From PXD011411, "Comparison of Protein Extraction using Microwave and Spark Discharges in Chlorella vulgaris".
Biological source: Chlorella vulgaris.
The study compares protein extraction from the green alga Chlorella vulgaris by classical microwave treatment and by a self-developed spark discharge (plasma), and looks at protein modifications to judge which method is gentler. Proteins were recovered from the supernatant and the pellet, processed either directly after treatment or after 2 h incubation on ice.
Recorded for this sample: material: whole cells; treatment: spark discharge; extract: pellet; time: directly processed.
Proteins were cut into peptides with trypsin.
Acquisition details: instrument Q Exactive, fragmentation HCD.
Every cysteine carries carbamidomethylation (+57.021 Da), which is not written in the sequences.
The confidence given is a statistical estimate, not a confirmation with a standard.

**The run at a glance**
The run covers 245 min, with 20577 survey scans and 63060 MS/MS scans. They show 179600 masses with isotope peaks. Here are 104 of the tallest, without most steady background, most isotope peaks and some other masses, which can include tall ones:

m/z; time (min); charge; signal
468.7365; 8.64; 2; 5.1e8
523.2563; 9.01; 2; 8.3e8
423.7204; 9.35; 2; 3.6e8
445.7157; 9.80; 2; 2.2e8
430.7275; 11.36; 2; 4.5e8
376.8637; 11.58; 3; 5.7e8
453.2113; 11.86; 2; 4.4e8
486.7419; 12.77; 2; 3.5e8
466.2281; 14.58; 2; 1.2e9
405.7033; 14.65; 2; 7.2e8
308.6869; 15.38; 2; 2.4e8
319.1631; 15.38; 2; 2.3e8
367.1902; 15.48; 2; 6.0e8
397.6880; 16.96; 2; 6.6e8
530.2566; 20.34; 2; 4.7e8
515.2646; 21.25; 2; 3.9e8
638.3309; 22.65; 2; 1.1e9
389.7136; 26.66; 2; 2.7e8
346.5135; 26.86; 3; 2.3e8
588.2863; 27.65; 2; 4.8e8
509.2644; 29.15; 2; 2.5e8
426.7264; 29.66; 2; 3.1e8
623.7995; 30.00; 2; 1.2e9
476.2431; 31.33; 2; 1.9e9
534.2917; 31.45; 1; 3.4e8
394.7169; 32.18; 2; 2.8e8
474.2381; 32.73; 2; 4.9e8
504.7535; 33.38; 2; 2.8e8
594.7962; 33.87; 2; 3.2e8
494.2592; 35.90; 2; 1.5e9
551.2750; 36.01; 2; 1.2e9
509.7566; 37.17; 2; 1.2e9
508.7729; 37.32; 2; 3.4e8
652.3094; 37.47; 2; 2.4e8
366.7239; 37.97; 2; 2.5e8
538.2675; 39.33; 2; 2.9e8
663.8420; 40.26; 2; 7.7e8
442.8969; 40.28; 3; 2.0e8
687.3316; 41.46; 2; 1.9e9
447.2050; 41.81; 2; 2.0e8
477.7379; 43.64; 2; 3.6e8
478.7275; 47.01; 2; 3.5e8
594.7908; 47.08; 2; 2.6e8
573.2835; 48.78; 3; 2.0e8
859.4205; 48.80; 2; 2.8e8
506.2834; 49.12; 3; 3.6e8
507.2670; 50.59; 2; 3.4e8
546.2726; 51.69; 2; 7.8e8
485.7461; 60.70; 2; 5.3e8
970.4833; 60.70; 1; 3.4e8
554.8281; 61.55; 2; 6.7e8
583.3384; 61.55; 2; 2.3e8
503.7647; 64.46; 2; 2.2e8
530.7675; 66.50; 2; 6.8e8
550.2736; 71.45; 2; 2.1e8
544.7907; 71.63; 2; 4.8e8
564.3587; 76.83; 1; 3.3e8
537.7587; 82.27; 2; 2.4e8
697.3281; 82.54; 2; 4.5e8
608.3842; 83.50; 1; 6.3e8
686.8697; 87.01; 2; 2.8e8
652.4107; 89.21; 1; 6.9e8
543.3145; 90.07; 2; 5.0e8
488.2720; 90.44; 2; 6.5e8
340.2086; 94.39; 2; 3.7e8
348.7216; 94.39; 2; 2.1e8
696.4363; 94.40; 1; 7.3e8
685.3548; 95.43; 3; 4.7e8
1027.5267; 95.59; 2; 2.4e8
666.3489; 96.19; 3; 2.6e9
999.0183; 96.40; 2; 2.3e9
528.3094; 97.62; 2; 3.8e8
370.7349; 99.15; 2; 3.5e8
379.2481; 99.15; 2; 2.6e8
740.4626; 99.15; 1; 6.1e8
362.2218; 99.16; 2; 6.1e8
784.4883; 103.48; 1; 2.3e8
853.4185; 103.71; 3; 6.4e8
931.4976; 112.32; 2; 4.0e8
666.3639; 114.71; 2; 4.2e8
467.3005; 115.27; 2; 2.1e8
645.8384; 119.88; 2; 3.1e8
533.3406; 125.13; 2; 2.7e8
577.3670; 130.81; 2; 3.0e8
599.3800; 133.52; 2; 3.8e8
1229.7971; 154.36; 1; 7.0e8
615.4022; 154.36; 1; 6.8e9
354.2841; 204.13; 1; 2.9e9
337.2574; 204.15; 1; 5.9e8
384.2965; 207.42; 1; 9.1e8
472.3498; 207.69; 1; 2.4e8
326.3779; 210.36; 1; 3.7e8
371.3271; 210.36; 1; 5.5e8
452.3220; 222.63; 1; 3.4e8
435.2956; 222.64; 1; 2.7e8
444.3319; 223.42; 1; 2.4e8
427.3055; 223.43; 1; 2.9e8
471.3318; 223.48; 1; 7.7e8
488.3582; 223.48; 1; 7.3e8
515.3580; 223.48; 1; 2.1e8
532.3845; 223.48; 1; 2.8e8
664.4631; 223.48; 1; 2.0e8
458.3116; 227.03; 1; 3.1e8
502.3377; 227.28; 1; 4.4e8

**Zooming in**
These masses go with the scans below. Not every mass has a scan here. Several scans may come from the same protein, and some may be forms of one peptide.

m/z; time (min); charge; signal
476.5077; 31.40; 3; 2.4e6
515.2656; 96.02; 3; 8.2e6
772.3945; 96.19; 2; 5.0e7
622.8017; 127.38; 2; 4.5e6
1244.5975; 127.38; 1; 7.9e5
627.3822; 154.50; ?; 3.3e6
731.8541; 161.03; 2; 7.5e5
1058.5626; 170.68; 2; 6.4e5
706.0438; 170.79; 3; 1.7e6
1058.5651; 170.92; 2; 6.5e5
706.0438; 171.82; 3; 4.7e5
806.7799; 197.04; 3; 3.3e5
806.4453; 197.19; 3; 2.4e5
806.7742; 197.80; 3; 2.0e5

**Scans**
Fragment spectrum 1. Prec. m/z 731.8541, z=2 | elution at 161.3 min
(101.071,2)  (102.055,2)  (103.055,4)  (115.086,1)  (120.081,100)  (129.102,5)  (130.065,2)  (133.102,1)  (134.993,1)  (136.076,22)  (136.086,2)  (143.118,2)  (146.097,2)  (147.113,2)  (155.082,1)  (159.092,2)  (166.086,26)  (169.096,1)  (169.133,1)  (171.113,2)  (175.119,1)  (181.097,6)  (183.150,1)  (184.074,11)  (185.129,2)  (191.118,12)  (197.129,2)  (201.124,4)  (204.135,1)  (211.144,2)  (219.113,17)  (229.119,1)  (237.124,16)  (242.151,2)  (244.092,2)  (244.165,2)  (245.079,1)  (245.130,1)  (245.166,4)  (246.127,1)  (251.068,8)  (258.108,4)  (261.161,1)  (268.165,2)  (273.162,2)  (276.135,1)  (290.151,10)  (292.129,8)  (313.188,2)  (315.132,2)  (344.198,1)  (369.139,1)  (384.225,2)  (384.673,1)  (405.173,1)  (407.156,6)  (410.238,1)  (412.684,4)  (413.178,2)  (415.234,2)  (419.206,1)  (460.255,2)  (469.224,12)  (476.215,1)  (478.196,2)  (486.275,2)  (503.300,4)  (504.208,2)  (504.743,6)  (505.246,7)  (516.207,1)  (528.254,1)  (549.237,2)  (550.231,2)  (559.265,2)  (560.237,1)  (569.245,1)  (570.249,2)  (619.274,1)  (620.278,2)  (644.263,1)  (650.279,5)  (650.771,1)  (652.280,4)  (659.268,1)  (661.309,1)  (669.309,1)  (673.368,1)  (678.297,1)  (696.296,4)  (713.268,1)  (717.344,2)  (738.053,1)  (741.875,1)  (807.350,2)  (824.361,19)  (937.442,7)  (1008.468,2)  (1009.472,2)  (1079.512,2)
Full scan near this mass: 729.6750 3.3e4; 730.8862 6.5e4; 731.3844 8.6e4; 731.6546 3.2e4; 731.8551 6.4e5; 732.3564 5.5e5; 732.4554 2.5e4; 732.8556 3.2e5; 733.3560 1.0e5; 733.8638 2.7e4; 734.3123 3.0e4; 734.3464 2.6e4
Peak identities:
| m/z | ion |
|---|---|
| 101.071 | imm(Q) |
| 120.081 | imm(F) |
| 136.076 | imm(Y) |
| 143.118 | int GL-CO |
| 166.086 | y1 |
| 171.113 | int GL |
| 185.129 | int LA |
| 219.113 | y2-H2O |
| 237.124 | y2 |
| 242.151 | int AGL |
| 244.092 | int QD |
| 258.108 | int DAA |
| 276.135 | int FAG |
| 290.151 | int AAF |
| 292.129 | b2 |
| 313.188 | int AGLA |
| 315.132 | int QDA |
| 407.156 | b3 |
| 478.196 | b4 |
| 549.237 | b5 |
| 678.297 | b6-H2O |
| 696.296 | b6 |
| 824.361 | b8 |
| 937.442 | b9 |
| 1008.468 | b10 |
| 1009.472 | b10 iso1 |
| 1079.512 | b11 |
Possible identities:
#1 YQDAAFAGLAAFAF	very high, 99%
Protein: Uncharacterized protein (D9Q98_005070, A0A9D4TNL1)

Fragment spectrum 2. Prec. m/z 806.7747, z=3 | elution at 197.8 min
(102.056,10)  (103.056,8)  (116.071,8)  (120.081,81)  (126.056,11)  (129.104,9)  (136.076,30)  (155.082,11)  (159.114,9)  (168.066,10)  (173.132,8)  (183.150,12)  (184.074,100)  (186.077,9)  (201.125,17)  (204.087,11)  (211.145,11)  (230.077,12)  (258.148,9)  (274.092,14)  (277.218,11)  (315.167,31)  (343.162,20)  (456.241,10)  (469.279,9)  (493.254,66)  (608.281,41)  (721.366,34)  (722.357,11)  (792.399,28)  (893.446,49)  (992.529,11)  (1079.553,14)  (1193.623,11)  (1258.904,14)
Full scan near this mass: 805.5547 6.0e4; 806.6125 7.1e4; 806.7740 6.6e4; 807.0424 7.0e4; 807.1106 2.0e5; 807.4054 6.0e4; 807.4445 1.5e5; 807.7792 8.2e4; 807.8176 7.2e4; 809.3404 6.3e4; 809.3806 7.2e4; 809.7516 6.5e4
Peak identities:
| m/z | ion |
|---|---|
| 120.081 | imm(F) |
| 155.082 | int GP |
| 183.150 | int PL-CO |
| 201.125 | int SL |
| 211.145 | int PL |
| 230.077 | b3 |
| 258.148 | int IGS |
| 315.167 | a4 |
| 343.162 | b4 |
| 456.241 | b5 |
| 493.254 | y5 |
| 608.281 | y6 |
| 721.366 | y7 |
| 792.399 | y8 |
| 893.446 | y9 |
| 992.529 | y10 |
| 1079.553 | y11 |
Possible identities:
#1 GGDIIGSLVGPLFLSVTALN(+0.98)GFGGR	high, 90%
Protein: Uncharacterized protein (D9Q98_005070, A0A9D4TNL1)

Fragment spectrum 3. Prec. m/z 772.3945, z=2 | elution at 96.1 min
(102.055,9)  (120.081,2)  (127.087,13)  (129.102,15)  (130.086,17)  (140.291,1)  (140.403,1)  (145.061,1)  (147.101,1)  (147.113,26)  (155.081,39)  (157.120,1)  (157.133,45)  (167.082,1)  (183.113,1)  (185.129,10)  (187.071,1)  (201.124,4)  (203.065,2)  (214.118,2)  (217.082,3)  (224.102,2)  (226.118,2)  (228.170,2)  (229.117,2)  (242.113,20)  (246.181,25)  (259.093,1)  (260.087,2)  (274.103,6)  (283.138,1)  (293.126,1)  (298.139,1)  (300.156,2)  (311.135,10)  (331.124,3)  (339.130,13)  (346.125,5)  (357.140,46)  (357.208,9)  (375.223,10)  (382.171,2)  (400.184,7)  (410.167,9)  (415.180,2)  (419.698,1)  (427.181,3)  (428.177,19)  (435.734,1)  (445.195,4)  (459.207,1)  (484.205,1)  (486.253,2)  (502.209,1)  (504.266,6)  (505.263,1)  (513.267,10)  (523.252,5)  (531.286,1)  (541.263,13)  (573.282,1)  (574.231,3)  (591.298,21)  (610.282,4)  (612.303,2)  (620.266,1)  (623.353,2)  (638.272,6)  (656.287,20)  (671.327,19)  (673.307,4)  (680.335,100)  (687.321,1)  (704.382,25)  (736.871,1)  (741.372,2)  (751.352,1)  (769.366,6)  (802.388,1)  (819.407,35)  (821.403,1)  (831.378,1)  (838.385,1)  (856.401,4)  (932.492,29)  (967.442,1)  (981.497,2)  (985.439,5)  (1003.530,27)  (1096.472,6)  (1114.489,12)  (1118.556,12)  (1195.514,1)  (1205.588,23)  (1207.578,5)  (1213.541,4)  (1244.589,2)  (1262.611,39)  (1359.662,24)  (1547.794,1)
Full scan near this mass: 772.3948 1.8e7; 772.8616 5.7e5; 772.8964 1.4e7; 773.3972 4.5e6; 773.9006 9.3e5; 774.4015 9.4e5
Peak identities:
| m/z | ion |
|---|---|
| 102.055 | imm(E) |
| 127.087 | int PG-CO |
| 129.102 | y1-H2O |
| 130.086 | y1-NH3 |
| 145.061 | int GS |
| 147.113 | y1 |
| 155.081 | int PG |
| 157.133 | a2 |
| 183.113 | int LS-H2O |
| 185.129 | b2 |
| 187.071 | int DA |
| 201.124 | int LS |
| 203.065 | int SD |
| 217.082 | int SE |
| 224.102 | int PGS-H2O |
| 228.170 | y2-H2O |
| 229.117 | int LD |
| 242.113 | int PGS |
| 246.181 | y2 |
| 259.093 | int EE |
| 260.087 | int GSD |
| 274.103 | int SDA |
| 300.156 | int DAL |
| 331.124 | int GSDA |
| 346.125 | int SEE |
| 357.140 | int PGSD |
| 375.223 | y3 |
| 415.180 | int DALD |
| 428.177 | int PGSDA |
| 445.195 | int DLSE |
| 459.207 | int LSEE |
| 486.253 | y4-H2O |
| 504.266 | y4 |
| 513.267 | a6 |
| 523.252 | b6-H2O |
| 541.263 | b6 |
| 573.282 | y5-H2O |
| 591.298 | y5 |
| 612.303 | b7 |
| 671.327 | y13-H2O(2+) |
| 680.335 | y13(2+) |
| 704.382 | y6 |
| 736.871 | y14(2+) |
| 802.388 | y7-NH3 |
| 819.407 | y7 |
| 932.492 | y8 |
| 1003.530 | y9 |
| 1118.556 | y10 |
| 1205.588 | y11 |
| 1244.589 | y12-H2O |
| 1262.611 | y12 |
| 1359.662 | y13 |
Possible identities:
#1 ALPGSDALDLSEEVK	very high, 99%
Protein: Uncharacterized protein (D9Q98_005070, A0A9D4TNL1)

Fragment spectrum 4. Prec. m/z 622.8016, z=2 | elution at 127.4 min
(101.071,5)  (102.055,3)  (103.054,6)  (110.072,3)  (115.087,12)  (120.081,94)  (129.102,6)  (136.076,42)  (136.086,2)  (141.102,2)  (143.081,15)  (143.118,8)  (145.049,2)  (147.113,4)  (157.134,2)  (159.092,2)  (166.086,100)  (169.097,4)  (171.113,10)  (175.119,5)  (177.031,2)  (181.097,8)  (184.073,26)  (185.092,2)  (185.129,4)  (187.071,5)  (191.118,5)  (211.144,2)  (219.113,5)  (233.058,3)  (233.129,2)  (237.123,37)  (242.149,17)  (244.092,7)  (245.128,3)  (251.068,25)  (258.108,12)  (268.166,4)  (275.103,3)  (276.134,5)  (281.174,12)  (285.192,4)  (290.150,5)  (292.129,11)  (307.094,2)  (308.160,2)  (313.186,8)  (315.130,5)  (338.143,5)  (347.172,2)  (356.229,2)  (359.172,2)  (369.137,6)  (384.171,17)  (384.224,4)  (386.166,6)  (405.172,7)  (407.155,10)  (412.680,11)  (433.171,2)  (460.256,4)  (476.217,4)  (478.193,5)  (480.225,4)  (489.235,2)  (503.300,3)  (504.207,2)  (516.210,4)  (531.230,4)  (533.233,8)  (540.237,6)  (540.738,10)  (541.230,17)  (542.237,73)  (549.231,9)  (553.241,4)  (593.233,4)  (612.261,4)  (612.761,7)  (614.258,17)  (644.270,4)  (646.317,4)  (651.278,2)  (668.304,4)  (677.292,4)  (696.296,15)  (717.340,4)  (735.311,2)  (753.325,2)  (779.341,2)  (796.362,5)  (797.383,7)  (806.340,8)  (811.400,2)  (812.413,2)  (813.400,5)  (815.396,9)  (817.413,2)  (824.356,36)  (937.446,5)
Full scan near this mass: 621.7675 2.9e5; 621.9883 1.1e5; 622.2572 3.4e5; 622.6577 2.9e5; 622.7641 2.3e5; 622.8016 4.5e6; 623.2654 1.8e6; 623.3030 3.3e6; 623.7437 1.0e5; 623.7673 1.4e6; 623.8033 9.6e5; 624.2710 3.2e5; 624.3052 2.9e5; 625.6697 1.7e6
Relative to scan 1, this peptide measures about 218.11 Da lighter. Recurring here: that scan's b3, b4, b5, b6, b8, b9, y1 and y2.
Peak identities:
| m/z | ion |
|---|---|
| 101.071 | imm(Q) |
| 115.087 | int AA-CO |
| 120.081 | imm(F) |
| 136.076 | imm(Y) |
| 143.081 | int AA |
| 143.118 | int GL-CO |
| 157.134 | int LA-CO |
| 166.086 | y1 |
| 171.113 | int GL |
| 185.129 | int LA |
| 187.071 | int DA |
| 219.113 | y2-H2O |
| 237.123 | y2 |
| 242.149 | int AGL |
| 244.092 | int QD |
| 258.108 | int DAA |
| 275.103 | b2-NH3 |
| 276.134 | int FAG |
| 290.150 | y3-H2O |
| 292.129 | b2 |
| 308.160 | y3 |
| 313.186 | int AGLA |
| 315.130 | int QDA |
| 347.172 | int AFAG |
| 386.166 | int QDAA |
| 407.155 | b3 |
| 478.193 | b4 |
| 549.231 | b5 |
| 668.304 | a6 |
| 696.296 | b6 |
| 796.362 | a8 |
| 806.340 | b8-H2O |
| 824.356 | b8 |
| 937.446 | b9 |
Possible identities:
#1 YQDAAFAGLAAF	very high, 99%
Protein: Uncharacterized protein (D9Q98_005070, A0A9D4TNL1)

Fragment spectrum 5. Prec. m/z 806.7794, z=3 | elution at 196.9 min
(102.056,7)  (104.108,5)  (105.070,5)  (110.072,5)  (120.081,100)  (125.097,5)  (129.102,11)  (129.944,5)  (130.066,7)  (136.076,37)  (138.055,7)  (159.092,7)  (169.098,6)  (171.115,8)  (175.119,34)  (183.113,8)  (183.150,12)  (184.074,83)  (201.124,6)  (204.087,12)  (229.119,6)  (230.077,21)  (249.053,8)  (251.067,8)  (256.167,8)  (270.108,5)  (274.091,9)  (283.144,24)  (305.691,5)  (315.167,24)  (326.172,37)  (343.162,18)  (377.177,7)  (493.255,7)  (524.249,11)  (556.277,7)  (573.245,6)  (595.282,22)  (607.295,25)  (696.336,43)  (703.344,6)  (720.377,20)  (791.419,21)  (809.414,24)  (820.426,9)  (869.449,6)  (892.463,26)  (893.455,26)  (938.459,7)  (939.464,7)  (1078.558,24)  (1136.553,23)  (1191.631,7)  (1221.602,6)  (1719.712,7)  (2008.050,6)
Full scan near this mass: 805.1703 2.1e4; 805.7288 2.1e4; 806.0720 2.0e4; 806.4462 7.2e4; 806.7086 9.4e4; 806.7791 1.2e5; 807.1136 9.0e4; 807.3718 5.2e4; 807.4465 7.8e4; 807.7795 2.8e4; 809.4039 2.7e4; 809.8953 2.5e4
Peak identities:
| m/z | ion |
|---|---|
| 120.081 | imm(F) |
| 175.119 | y1 |
| 230.077 | b3 |
| 315.167 | a4 |
| 343.162 | b4 |
| 493.255 | y5 |
| 607.295 | y6 |
| 703.344 | y7-NH3 |
| 720.377 | y7 |
| 791.419 | y8 |
| 892.463 | y9 |
| 1078.558 | y11 |
| 1191.631 | y12 |
Possible identities:
#1 GGDIIGSLVGPLFLSVTALNGFGGR at M+1	high, 90%
Protein: Uncharacterized protein (D9Q98_005070, A0A9D4TNL1)

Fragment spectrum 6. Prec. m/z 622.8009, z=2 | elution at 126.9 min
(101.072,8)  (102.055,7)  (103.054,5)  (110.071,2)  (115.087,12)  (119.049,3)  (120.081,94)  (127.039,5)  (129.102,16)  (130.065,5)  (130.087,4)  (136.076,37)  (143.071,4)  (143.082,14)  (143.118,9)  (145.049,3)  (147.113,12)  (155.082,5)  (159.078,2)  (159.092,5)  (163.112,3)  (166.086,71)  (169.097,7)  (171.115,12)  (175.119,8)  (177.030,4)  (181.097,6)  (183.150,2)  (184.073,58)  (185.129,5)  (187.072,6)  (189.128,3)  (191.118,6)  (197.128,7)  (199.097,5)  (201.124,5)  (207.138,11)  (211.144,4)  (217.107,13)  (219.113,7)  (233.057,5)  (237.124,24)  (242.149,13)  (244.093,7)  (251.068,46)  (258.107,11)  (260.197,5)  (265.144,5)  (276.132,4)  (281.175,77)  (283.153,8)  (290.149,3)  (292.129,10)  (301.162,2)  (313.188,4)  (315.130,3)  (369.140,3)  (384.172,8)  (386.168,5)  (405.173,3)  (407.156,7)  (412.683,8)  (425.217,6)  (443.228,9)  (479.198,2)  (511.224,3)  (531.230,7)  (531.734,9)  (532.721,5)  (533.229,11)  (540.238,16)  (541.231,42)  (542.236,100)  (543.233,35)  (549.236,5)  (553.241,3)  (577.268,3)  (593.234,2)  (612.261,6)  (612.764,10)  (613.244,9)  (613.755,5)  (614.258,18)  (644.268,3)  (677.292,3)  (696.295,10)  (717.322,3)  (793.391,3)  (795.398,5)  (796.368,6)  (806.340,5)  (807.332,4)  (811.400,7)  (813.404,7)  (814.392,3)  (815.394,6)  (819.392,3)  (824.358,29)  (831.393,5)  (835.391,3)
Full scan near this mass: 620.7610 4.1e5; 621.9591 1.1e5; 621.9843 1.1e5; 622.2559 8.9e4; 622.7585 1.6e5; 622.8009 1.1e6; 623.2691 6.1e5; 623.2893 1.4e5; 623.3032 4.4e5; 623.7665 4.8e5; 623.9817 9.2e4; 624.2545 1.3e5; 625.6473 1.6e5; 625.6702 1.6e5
Same precursor as scan 4. Shared peaks include that scan's b2, b3, b5, b6, b8, y1 and y2.
Peak identities:
| m/z | ion |
|---|---|
| 101.072 | imm(Q) |
| 120.081 | imm(F) |
| 136.076 | imm(Y) |
| 166.086 | y1 |
| 219.113 | y2-H2O |
| 237.124 | y2 |
| 242.149 | int AGL |
| 258.107 | int DAA |
| 276.132 | int FAG |
| 290.149 | y3-H2O |
| 292.129 | b2 |
| 313.188 | int AGLA |
| 315.130 | int QDA |
| 386.168 | int QDAA |
| 407.156 | b3 |
| 549.236 | b5 |
| 696.295 | b6 |
| 796.368 | a8 |
| 806.340 | b8-H2O |
| 807.332 | b8-NH3 |
| 824.358 | b8 |
Possible identities:
#1 YQDAAFAGLAAF	very high, 99%
Protein: Uncharacterized protein (D9Q98_005070, A0A9D4TNL1)

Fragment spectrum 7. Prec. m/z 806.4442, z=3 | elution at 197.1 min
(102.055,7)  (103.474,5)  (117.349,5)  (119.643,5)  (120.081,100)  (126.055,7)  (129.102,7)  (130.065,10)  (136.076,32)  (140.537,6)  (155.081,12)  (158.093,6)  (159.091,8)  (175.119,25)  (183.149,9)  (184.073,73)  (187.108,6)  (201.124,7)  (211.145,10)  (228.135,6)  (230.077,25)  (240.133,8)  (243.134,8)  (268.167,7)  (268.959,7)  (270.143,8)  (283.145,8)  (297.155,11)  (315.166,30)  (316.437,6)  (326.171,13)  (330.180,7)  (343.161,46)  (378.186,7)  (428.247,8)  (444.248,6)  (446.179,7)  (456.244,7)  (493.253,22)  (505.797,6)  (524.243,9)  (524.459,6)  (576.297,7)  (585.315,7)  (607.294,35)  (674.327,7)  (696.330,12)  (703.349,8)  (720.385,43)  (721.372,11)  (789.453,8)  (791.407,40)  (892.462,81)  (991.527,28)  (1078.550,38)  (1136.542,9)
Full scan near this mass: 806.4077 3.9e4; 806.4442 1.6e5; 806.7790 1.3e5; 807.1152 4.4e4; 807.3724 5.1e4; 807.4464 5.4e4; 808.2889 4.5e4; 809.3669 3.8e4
Compared with scan 2, this peptide measures about 0.99 Da lighter. The peaks in common include that scan's b3, b4, b5 and y5. Shifted by that mass: that scan's y6 to 607.294, y7 to 720.385, y8 to 791.407, y9 to 892.462, y10 to 991.527.
Peak identities:
| m/z | ion |
|---|---|
| 120.081 | imm(F) |
| 155.081 | int GP |
| 158.093 | y1-NH3 |
| 175.119 | y1 |
| 183.149 | int PL-CO |
| 187.108 | int SV |
| 201.124 | int SL |
| 211.145 | int PL |
| 228.135 | int LN |
| 230.077 | b3 |
| 268.167 | int GPL |
| 315.166 | a4 |
| 343.161 | b4 |
| 428.247 | a5 |
| 456.244 | b5 |
| 493.253 | y5 |
| 607.294 | y6 |
| 703.349 | y7-NH3 |
| 720.385 | y7 |
| 791.407 | y8 |
| 892.462 | y9 |
| 991.527 | y10 |
Possible identities:
#1 GGDIIGSLVGPLFLSVTALNGFGGR	high, 90%
Protein: Uncharacterized protein (D9Q98_005070, A0A9D4TNL1)

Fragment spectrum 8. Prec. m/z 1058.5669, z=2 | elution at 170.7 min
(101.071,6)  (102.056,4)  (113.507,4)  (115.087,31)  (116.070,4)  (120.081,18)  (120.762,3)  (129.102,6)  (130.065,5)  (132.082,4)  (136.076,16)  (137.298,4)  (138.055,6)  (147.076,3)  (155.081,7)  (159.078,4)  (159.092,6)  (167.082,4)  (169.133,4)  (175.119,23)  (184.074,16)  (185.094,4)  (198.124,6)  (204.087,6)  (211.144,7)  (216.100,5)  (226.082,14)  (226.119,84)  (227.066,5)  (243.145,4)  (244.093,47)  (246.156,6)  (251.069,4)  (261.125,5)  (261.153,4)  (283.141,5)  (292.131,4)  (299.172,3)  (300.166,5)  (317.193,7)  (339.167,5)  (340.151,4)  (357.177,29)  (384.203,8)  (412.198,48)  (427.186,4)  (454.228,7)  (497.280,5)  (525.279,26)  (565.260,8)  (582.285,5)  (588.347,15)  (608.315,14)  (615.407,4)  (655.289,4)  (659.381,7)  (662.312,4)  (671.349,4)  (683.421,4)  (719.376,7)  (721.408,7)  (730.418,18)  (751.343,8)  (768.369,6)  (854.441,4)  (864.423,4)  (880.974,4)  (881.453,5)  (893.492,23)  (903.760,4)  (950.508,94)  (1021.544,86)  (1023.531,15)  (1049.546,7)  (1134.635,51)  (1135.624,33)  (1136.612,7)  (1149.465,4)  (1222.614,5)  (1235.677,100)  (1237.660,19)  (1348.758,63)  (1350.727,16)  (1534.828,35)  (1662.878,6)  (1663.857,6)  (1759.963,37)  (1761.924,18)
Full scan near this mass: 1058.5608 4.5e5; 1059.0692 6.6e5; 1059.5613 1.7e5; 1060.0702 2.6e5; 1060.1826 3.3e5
Peak identities:
| m/z | ion |
|---|---|
| 101.071 | a1 |
| 136.076 | imm(Y) |
| 159.078 | int AS |
| 159.092 | imm(W) |
| 175.119 | y1 |
| 198.124 | int PQ-CO |
| 211.144 | int LP |
| 216.100 | a2 |
| 226.082 | b2-H2O |
| 226.119 | int PQ |
| 227.066 | b2-NH3 |
| 244.093 | b2 |
| 246.156 | y2 |
| 292.131 | int AGY |
| 300.166 | y3-NH3 |
| 317.193 | y3 |
| 339.167 | b3-H2O |
| 340.151 | b3-NH3 |
| 357.177 | b3 |
| 412.198 | int PQW |
| 454.228 | b4 |
| 525.279 | int LPQW |
| 565.260 | b5-NH3 |
| 582.285 | b5 |
| 588.347 | y6 |
| 659.381 | y7 |
| 730.418 | y8 |
| 751.343 | b6-NH3 |
| 768.369 | b6 |
| 864.423 | b7-NH3 |
| 881.453 | b7 |
| 893.492 | y9 |
| 950.508 | y10 |
| 1021.544 | y11 |
| 1049.546 | prec-H2O(2+) |
| 1134.635 | y12 |
| 1235.677 | y13 |
| 1348.758 | y14 |
| 1534.828 | y15 |
| 1662.878 | y16 |
| 1759.963 | y17 |
Possible identities:
#1 QDLPQWLTLAGYAASAIAAR	very high, 99%
Protein: Uncharacterized protein (D9Q98_005070, A0A9D4TNL1)

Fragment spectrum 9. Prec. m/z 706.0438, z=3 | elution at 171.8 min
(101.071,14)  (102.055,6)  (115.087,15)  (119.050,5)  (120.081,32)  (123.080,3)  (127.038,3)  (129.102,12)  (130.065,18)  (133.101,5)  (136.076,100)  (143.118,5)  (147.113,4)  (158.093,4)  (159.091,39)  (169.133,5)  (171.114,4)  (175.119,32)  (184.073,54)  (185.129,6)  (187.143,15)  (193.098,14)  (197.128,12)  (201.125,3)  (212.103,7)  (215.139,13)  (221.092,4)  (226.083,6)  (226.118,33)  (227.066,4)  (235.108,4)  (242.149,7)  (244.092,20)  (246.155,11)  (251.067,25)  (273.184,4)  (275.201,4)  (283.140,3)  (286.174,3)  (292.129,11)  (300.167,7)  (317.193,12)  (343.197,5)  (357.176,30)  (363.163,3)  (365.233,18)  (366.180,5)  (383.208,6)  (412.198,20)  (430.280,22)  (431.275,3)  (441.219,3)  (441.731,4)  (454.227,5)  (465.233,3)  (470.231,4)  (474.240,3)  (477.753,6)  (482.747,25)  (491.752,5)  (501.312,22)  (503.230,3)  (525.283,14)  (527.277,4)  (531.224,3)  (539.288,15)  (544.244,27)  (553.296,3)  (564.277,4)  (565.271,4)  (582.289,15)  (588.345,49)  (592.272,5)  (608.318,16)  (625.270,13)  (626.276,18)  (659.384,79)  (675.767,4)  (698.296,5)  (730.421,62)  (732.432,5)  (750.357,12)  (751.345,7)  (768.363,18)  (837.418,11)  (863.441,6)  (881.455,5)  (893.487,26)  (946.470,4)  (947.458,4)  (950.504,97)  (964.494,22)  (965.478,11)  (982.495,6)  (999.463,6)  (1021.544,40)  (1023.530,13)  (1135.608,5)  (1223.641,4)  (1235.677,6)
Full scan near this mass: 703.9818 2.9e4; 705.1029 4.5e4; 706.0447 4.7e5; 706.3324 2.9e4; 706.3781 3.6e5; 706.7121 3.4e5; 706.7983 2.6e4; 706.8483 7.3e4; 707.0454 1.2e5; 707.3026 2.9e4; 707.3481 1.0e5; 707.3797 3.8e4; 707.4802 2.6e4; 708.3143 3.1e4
The same neutral mass as scan 8, in a different charge state. The peaks in common include scan 8's y3, y6, y7, y8, y9, y10, y11 and y13.
Peak identities:
| m/z | ion |
|---|---|
| 101.071 | a1 |
| 136.076 | imm(Y) |
| 158.093 | y1-NH3 |
| 159.091 | imm(W) |
| 175.119 | y1 |
| 185.129 | int LA |
| 187.143 | int LT-CO |
| 193.098 | int GY-CO |
| 197.128 | int LT-H2O |
| 215.139 | int LT |
| 221.092 | int GY |
| 226.083 | b2-H2O |
| 226.118 | int PQ |
| 227.066 | b2-NH3 |
| 235.108 | int YA |
| 242.149 | int LAG |
| 244.092 | b2 |
| 246.155 | y2 |
| 286.174 | int TLA |
| 292.129 | int AGY |
| 300.167 | y3-NH3 |
| 317.193 | y3 |
| 343.197 | int TLAG |
| 357.176 | b3 |
| 363.163 | int AGYA |
| 412.198 | int PQW |
| 430.280 | y4 |
| 454.227 | b4 |
| 501.312 | y5 |
| 525.283 | int LPQW |
| 564.277 | b5-H2O |
| 582.289 | b5 |
| 588.345 | y6 |
| 659.384 | y7 |
| 730.421 | y8 |
| 750.357 | b6-H2O |
| 751.345 | b6-NH3 |
| 768.363 | b6 |
| 863.441 | b7-H2O |
| 881.455 | b7 |
| 893.487 | y9 |
| 950.504 | y10 |
| 964.494 | b8-H2O |
| 965.478 | b8-NH3 |
| 982.495 | b8 |
| 1021.544 | y11 |
| 1223.641 | b11 |
| 1235.677 | y13 |
Possible identities:
#1 QDLPQWLTLAGYAASAIAAR	very high, 99%
Protein: Uncharacterized protein (D9Q98_005070, A0A9D4TNL1)

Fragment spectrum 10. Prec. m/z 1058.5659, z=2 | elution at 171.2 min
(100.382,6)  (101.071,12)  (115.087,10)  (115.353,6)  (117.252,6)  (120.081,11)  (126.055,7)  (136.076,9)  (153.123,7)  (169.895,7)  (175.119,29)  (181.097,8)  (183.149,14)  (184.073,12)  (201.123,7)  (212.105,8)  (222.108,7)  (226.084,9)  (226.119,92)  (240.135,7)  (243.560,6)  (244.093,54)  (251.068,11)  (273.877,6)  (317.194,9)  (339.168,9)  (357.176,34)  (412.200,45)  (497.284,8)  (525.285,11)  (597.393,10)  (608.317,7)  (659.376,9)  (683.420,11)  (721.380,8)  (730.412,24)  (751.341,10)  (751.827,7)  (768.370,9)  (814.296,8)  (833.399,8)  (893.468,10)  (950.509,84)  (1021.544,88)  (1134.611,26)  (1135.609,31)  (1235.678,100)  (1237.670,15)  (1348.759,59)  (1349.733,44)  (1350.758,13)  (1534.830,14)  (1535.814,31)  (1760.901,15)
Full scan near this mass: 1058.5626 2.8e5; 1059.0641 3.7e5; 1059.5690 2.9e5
The same precursor as scan 8. The peaks in common include that scan's y7, y8, y10, y11, y12, y13, y14 and y15.
Peak identities:
| m/z | ion |
|---|---|
| 101.071 | a1 |
| 136.076 | imm(Y) |
| 175.119 | y1 |
| 226.084 | b2-H2O |
| 226.119 | int PQ |
| 244.093 | b2 |
| 317.194 | y3 |
| 339.168 | b3-H2O |
| 357.176 | b3 |
| 412.200 | int PQW |
| 525.285 | int LPQW |
| 659.376 | y7 |
| 730.412 | y8 |
| 751.341 | b6-NH3 |
| 768.370 | b6 |
| 893.468 | y9 |
| 950.509 | y10 |
| 1021.544 | y11 |
| 1134.611 | y12 |
| 1135.609 | y12 iso1 |
| 1235.678 | y13 |
| 1348.759 | y14 |
| 1534.830 | y15 |
Possible identities:
#1 QDLPQWLTLAGYAASAIAAR	very high, 99%
Protein: Uncharacterized protein (D9Q98_005070, A0A9D4TNL1)

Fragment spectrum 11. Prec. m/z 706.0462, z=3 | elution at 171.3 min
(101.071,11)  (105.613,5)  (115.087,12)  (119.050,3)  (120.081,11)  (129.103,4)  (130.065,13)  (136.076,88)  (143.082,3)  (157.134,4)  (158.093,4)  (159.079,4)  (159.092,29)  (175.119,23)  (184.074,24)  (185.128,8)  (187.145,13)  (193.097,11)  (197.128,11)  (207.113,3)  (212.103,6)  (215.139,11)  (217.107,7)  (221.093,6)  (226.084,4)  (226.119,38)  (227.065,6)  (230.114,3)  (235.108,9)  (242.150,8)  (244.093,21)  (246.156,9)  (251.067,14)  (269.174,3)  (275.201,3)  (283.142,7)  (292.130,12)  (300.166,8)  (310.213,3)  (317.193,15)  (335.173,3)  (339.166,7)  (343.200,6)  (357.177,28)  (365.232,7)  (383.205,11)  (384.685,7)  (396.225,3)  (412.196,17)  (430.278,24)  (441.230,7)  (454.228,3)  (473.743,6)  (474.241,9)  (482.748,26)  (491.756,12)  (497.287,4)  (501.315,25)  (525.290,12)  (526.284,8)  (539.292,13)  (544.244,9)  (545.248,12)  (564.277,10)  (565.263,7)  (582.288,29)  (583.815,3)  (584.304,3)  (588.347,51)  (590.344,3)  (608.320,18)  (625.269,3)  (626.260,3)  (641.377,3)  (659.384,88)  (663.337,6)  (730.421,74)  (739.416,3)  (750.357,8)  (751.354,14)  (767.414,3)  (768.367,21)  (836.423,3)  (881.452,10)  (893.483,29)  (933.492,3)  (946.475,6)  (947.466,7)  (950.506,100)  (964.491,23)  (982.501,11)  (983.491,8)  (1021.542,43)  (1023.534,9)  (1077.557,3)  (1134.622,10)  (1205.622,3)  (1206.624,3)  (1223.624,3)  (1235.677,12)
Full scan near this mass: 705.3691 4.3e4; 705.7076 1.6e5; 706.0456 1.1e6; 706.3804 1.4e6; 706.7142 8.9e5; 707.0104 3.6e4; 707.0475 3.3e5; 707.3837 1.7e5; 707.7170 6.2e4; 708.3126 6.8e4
Same neutral mass as scan 10, at another charge and at about the same time. Shared peaks include that scan's y3, y7, y8, y9, y10, y11, y12 and y13.
Peak identities:
| m/z | ion |
|---|---|
| 101.071 | a1 |
| 115.087 | int AA-CO |
| 136.076 | imm(Y) |
| 143.082 | int AA |
| 157.134 | int LA-CO |
| 158.093 | y1-NH3 |
| 159.092 | imm(W) |
| 175.119 | y1 |
| 185.128 | int LA |
| 187.145 | int LT-CO |
| 193.097 | int GY-CO |
| 197.128 | int LT-H2O |
| 207.113 | int YA-CO |
| 212.103 | int AAS-H2O |
| 215.139 | int LT |
| 221.093 | int GY |
| 226.084 | b2-H2O |
| 226.119 | int PQ |
| 227.065 | b2-NH3 |
| 230.114 | int AAS |
| 235.108 | int YA |
| 242.150 | int LAG |
| 244.093 | b2 |
| 246.156 | y2 |
| 292.130 | int AGY |
| 300.166 | y3-NH3 |
| 317.193 | y3 |
| 339.166 | b3-H2O |
| 343.200 | int TLAG |
| 357.177 | b3 |
| 412.196 | int PQW |
| 430.278 | y4 |
| 454.228 | b4 |
| 501.315 | y5 |
| 564.277 | b5-H2O |
| 565.263 | b5-NH3 |
| 582.288 | b5 |
| 588.347 | y6 |
| 641.377 | y7-H2O |
| 659.384 | y7 |
| 730.421 | y8 |
| 739.416 | int PQWLTL |
| 750.357 | b6-H2O |
| 768.367 | b6 |
| 881.452 | b7 |
| 893.483 | y9 |
| 950.506 | y10 |
| 964.491 | b8-H2O |
| 982.501 | b8 |
| 1021.542 | y11 |
| 1134.622 | y12 |
| 1205.622 | b11-H2O |
| 1206.624 | b11-NH3 |
| 1235.677 | y13 |
Possible identities:
#1 QDLPQWLTLAGYAASAIAAR	very high, 99%
Protein: Uncharacterized protein (D9Q98_005070, A0A9D4TNL1)

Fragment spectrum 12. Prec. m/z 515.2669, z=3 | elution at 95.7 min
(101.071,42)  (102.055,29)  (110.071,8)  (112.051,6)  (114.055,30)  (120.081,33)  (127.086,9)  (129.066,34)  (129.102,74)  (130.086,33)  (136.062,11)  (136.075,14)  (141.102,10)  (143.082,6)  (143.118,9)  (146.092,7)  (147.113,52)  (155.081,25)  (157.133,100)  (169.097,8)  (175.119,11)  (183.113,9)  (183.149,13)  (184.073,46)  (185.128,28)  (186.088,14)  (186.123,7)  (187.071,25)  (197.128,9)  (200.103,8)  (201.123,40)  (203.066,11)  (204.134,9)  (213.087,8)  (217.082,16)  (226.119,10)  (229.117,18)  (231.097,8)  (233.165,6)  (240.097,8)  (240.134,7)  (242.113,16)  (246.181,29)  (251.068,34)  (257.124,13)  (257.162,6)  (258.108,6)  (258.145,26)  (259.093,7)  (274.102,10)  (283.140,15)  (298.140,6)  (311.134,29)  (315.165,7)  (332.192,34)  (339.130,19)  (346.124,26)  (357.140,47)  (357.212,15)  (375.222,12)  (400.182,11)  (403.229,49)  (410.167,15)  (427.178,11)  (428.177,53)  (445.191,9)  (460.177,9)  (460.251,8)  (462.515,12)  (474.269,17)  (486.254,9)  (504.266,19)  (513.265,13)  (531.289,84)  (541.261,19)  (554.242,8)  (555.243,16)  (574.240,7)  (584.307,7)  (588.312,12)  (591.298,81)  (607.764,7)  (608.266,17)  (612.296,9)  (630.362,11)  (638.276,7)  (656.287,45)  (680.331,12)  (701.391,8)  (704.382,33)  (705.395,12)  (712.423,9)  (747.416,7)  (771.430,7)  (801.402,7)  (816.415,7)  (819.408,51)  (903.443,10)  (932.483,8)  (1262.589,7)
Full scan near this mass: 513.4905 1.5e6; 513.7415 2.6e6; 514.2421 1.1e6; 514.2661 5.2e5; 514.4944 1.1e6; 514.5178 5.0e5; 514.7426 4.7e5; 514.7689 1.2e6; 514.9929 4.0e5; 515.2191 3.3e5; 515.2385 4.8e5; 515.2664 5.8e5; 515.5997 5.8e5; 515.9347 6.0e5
Same neutral mass as scan 3, in a different charge state and at about the same time. The peaks in common include that scan's y2, y3, y4, y5, y6, y7, y8 and y13(2+).
Peak identities:
| m/z | ion |
|---|---|
| 102.055 | imm(E) |
| 129.102 | y1-H2O |
| 130.086 | y1-NH3 |
| 147.113 | y1 |
| 157.133 | a2 |
| 185.128 | b2 |
| 242.113 | int PGS |
| 246.181 | y2 |
| 274.102 | int SDA |
| 346.124 | int SEE |
| 357.140 | int PGSD |
| 357.212 | y3-H2O |
| 375.222 | y3 |
| 428.177 | int PGSDA |
| 445.191 | int DLSE |
| 486.254 | y4-H2O |
| 504.266 | y4 |
| 513.265 | a6 |
| 541.261 | b6 |
| 584.307 | a7 |
| 591.298 | y5 |
| 612.296 | b7 |
| 680.331 | y13(2+) |
| 704.382 | y6 |
| 801.402 | y7-H2O |
| 819.408 | y7 |
| 932.483 | y8 |
Possible identities:
#1 ALPGSDALDLSEEVK	very high, 99%
Protein: Uncharacterized protein (D9Q98_005070, A0A9D4TNL1)

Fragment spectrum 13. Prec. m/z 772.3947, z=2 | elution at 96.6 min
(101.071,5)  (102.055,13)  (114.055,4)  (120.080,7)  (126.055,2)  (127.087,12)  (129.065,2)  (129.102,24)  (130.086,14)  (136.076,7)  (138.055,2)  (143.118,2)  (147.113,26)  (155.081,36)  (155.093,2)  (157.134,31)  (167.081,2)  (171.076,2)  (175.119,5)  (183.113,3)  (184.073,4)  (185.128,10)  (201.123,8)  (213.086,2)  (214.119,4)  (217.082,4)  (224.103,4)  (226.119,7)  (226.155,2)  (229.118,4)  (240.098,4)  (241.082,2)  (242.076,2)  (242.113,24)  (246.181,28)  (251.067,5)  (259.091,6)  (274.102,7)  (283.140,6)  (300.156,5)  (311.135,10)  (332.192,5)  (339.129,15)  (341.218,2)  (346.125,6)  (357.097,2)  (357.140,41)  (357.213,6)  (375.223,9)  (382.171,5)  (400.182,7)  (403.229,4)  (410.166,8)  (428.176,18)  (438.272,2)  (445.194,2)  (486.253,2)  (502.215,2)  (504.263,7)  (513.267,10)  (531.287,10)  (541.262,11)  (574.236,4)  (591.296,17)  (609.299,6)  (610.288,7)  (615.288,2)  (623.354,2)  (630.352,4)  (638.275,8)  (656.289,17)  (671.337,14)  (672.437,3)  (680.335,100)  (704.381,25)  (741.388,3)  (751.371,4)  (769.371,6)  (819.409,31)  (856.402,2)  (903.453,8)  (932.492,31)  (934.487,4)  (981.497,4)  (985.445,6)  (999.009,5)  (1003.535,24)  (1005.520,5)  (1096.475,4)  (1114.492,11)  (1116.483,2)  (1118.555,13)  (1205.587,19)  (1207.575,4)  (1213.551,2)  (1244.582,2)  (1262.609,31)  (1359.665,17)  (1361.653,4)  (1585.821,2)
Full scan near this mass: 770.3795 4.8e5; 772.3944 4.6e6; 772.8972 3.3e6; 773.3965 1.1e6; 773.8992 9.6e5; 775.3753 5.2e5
The same precursor as scan 3. The peaks in common include that scan's y7, y8, y9, y10, y11, y12, y13 and y13(2+).
Peak identities:
| m/z | ion |
|---|---|
| 102.055 | imm(E) |
| 127.087 | int PG-CO |
| 129.102 | y1-H2O |
| 130.086 | y1-NH3 |
| 147.113 | y1 |
| 155.081 | int PG |
| 157.134 | a2 |
| 183.113 | int LS-H2O |
| 185.128 | b2 |
| 201.123 | int LS |
| 217.082 | int SE |
| 224.103 | int PGS-H2O |
| 229.118 | int LD |
| 241.082 | int EE-H2O |
| 242.113 | int PGS |
| 246.181 | y2 |
| 259.091 | int EE |
| 274.102 | int SDA |
| 300.156 | int DAL |
| 346.125 | int SEE |
| 357.140 | int PGSD |
| 357.213 | y3-H2O |
| 375.223 | y3 |
| 428.176 | int PGSDA |
| 445.194 | int DLSE |
| 486.253 | y4-H2O |
| 504.263 | y4 |
| 513.267 | a6 |
| 541.262 | b6 |
| 591.296 | y5 |
| 680.335 | y13(2+) |
| 704.381 | y6 |
| 819.409 | y7 |
| 932.492 | y8 |
| 1003.535 | y9 |
| 1118.555 | y10 |
| 1205.587 | y11 |
| 1262.609 | y12 |
| 1359.665 | y13 |
Possible identities:
#1 ALPGSDALDLSEEVK	very high, 99%
Protein: Uncharacterized protein (D9Q98_005070, A0A9D4TNL1)

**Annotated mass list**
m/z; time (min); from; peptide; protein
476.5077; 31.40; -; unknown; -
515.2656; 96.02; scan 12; ALPGSDALDLSEEVK; Uncharacterized protein (A0A9D4TNL1)
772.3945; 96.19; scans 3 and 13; ALPGSDALDLSEEVK; Uncharacterized protein (A0A9D4TNL1)
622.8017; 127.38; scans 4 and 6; YQDAAFAGLAAF; Uncharacterized protein (A0A9D4TNL1)
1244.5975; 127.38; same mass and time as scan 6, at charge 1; YQDAAFAGLAAF; Uncharacterized protein (A0A9D4TNL1)
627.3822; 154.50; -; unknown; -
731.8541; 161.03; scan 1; YQDAAFAGLAAFAF; Uncharacterized protein (A0A9D4TNL1)
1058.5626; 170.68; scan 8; QDLPQWLTLAGYAASAIAAR; Uncharacterized protein (A0A9D4TNL1)
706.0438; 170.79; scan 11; QDLPQWLTLAGYAASAIAAR; Uncharacterized protein (A0A9D4TNL1)
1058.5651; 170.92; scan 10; QDLPQWLTLAGYAASAIAAR; Uncharacterized protein (A0A9D4TNL1)
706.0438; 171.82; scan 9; QDLPQWLTLAGYAASAIAAR; Uncharacterized protein (A0A9D4TNL1)
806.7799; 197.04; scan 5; GGDIIGSLVGPLFLSVTALNGFGGR at M+1; Uncharacterized protein (A0A9D4TNL1)
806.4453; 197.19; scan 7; GGDIIGSLVGPLFLSVTALNGFGGR; Uncharacterized protein (A0A9D4TNL1)
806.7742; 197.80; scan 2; GGDIIGSLVGPLFLSVTALN(+0.98)GFGGR; Uncharacterized protein (A0A9D4TNL1)

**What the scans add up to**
- Scans 1, 2, 3, 4, 5, 6, 7, 8, 9, 10, 11, 12 and 13: 5 peptides of Uncharacterized protein (D9Q98_005070, A0A9D4TNL1). These scans cover residues 40-74, 109-133 and 203-216 of its 240 residues.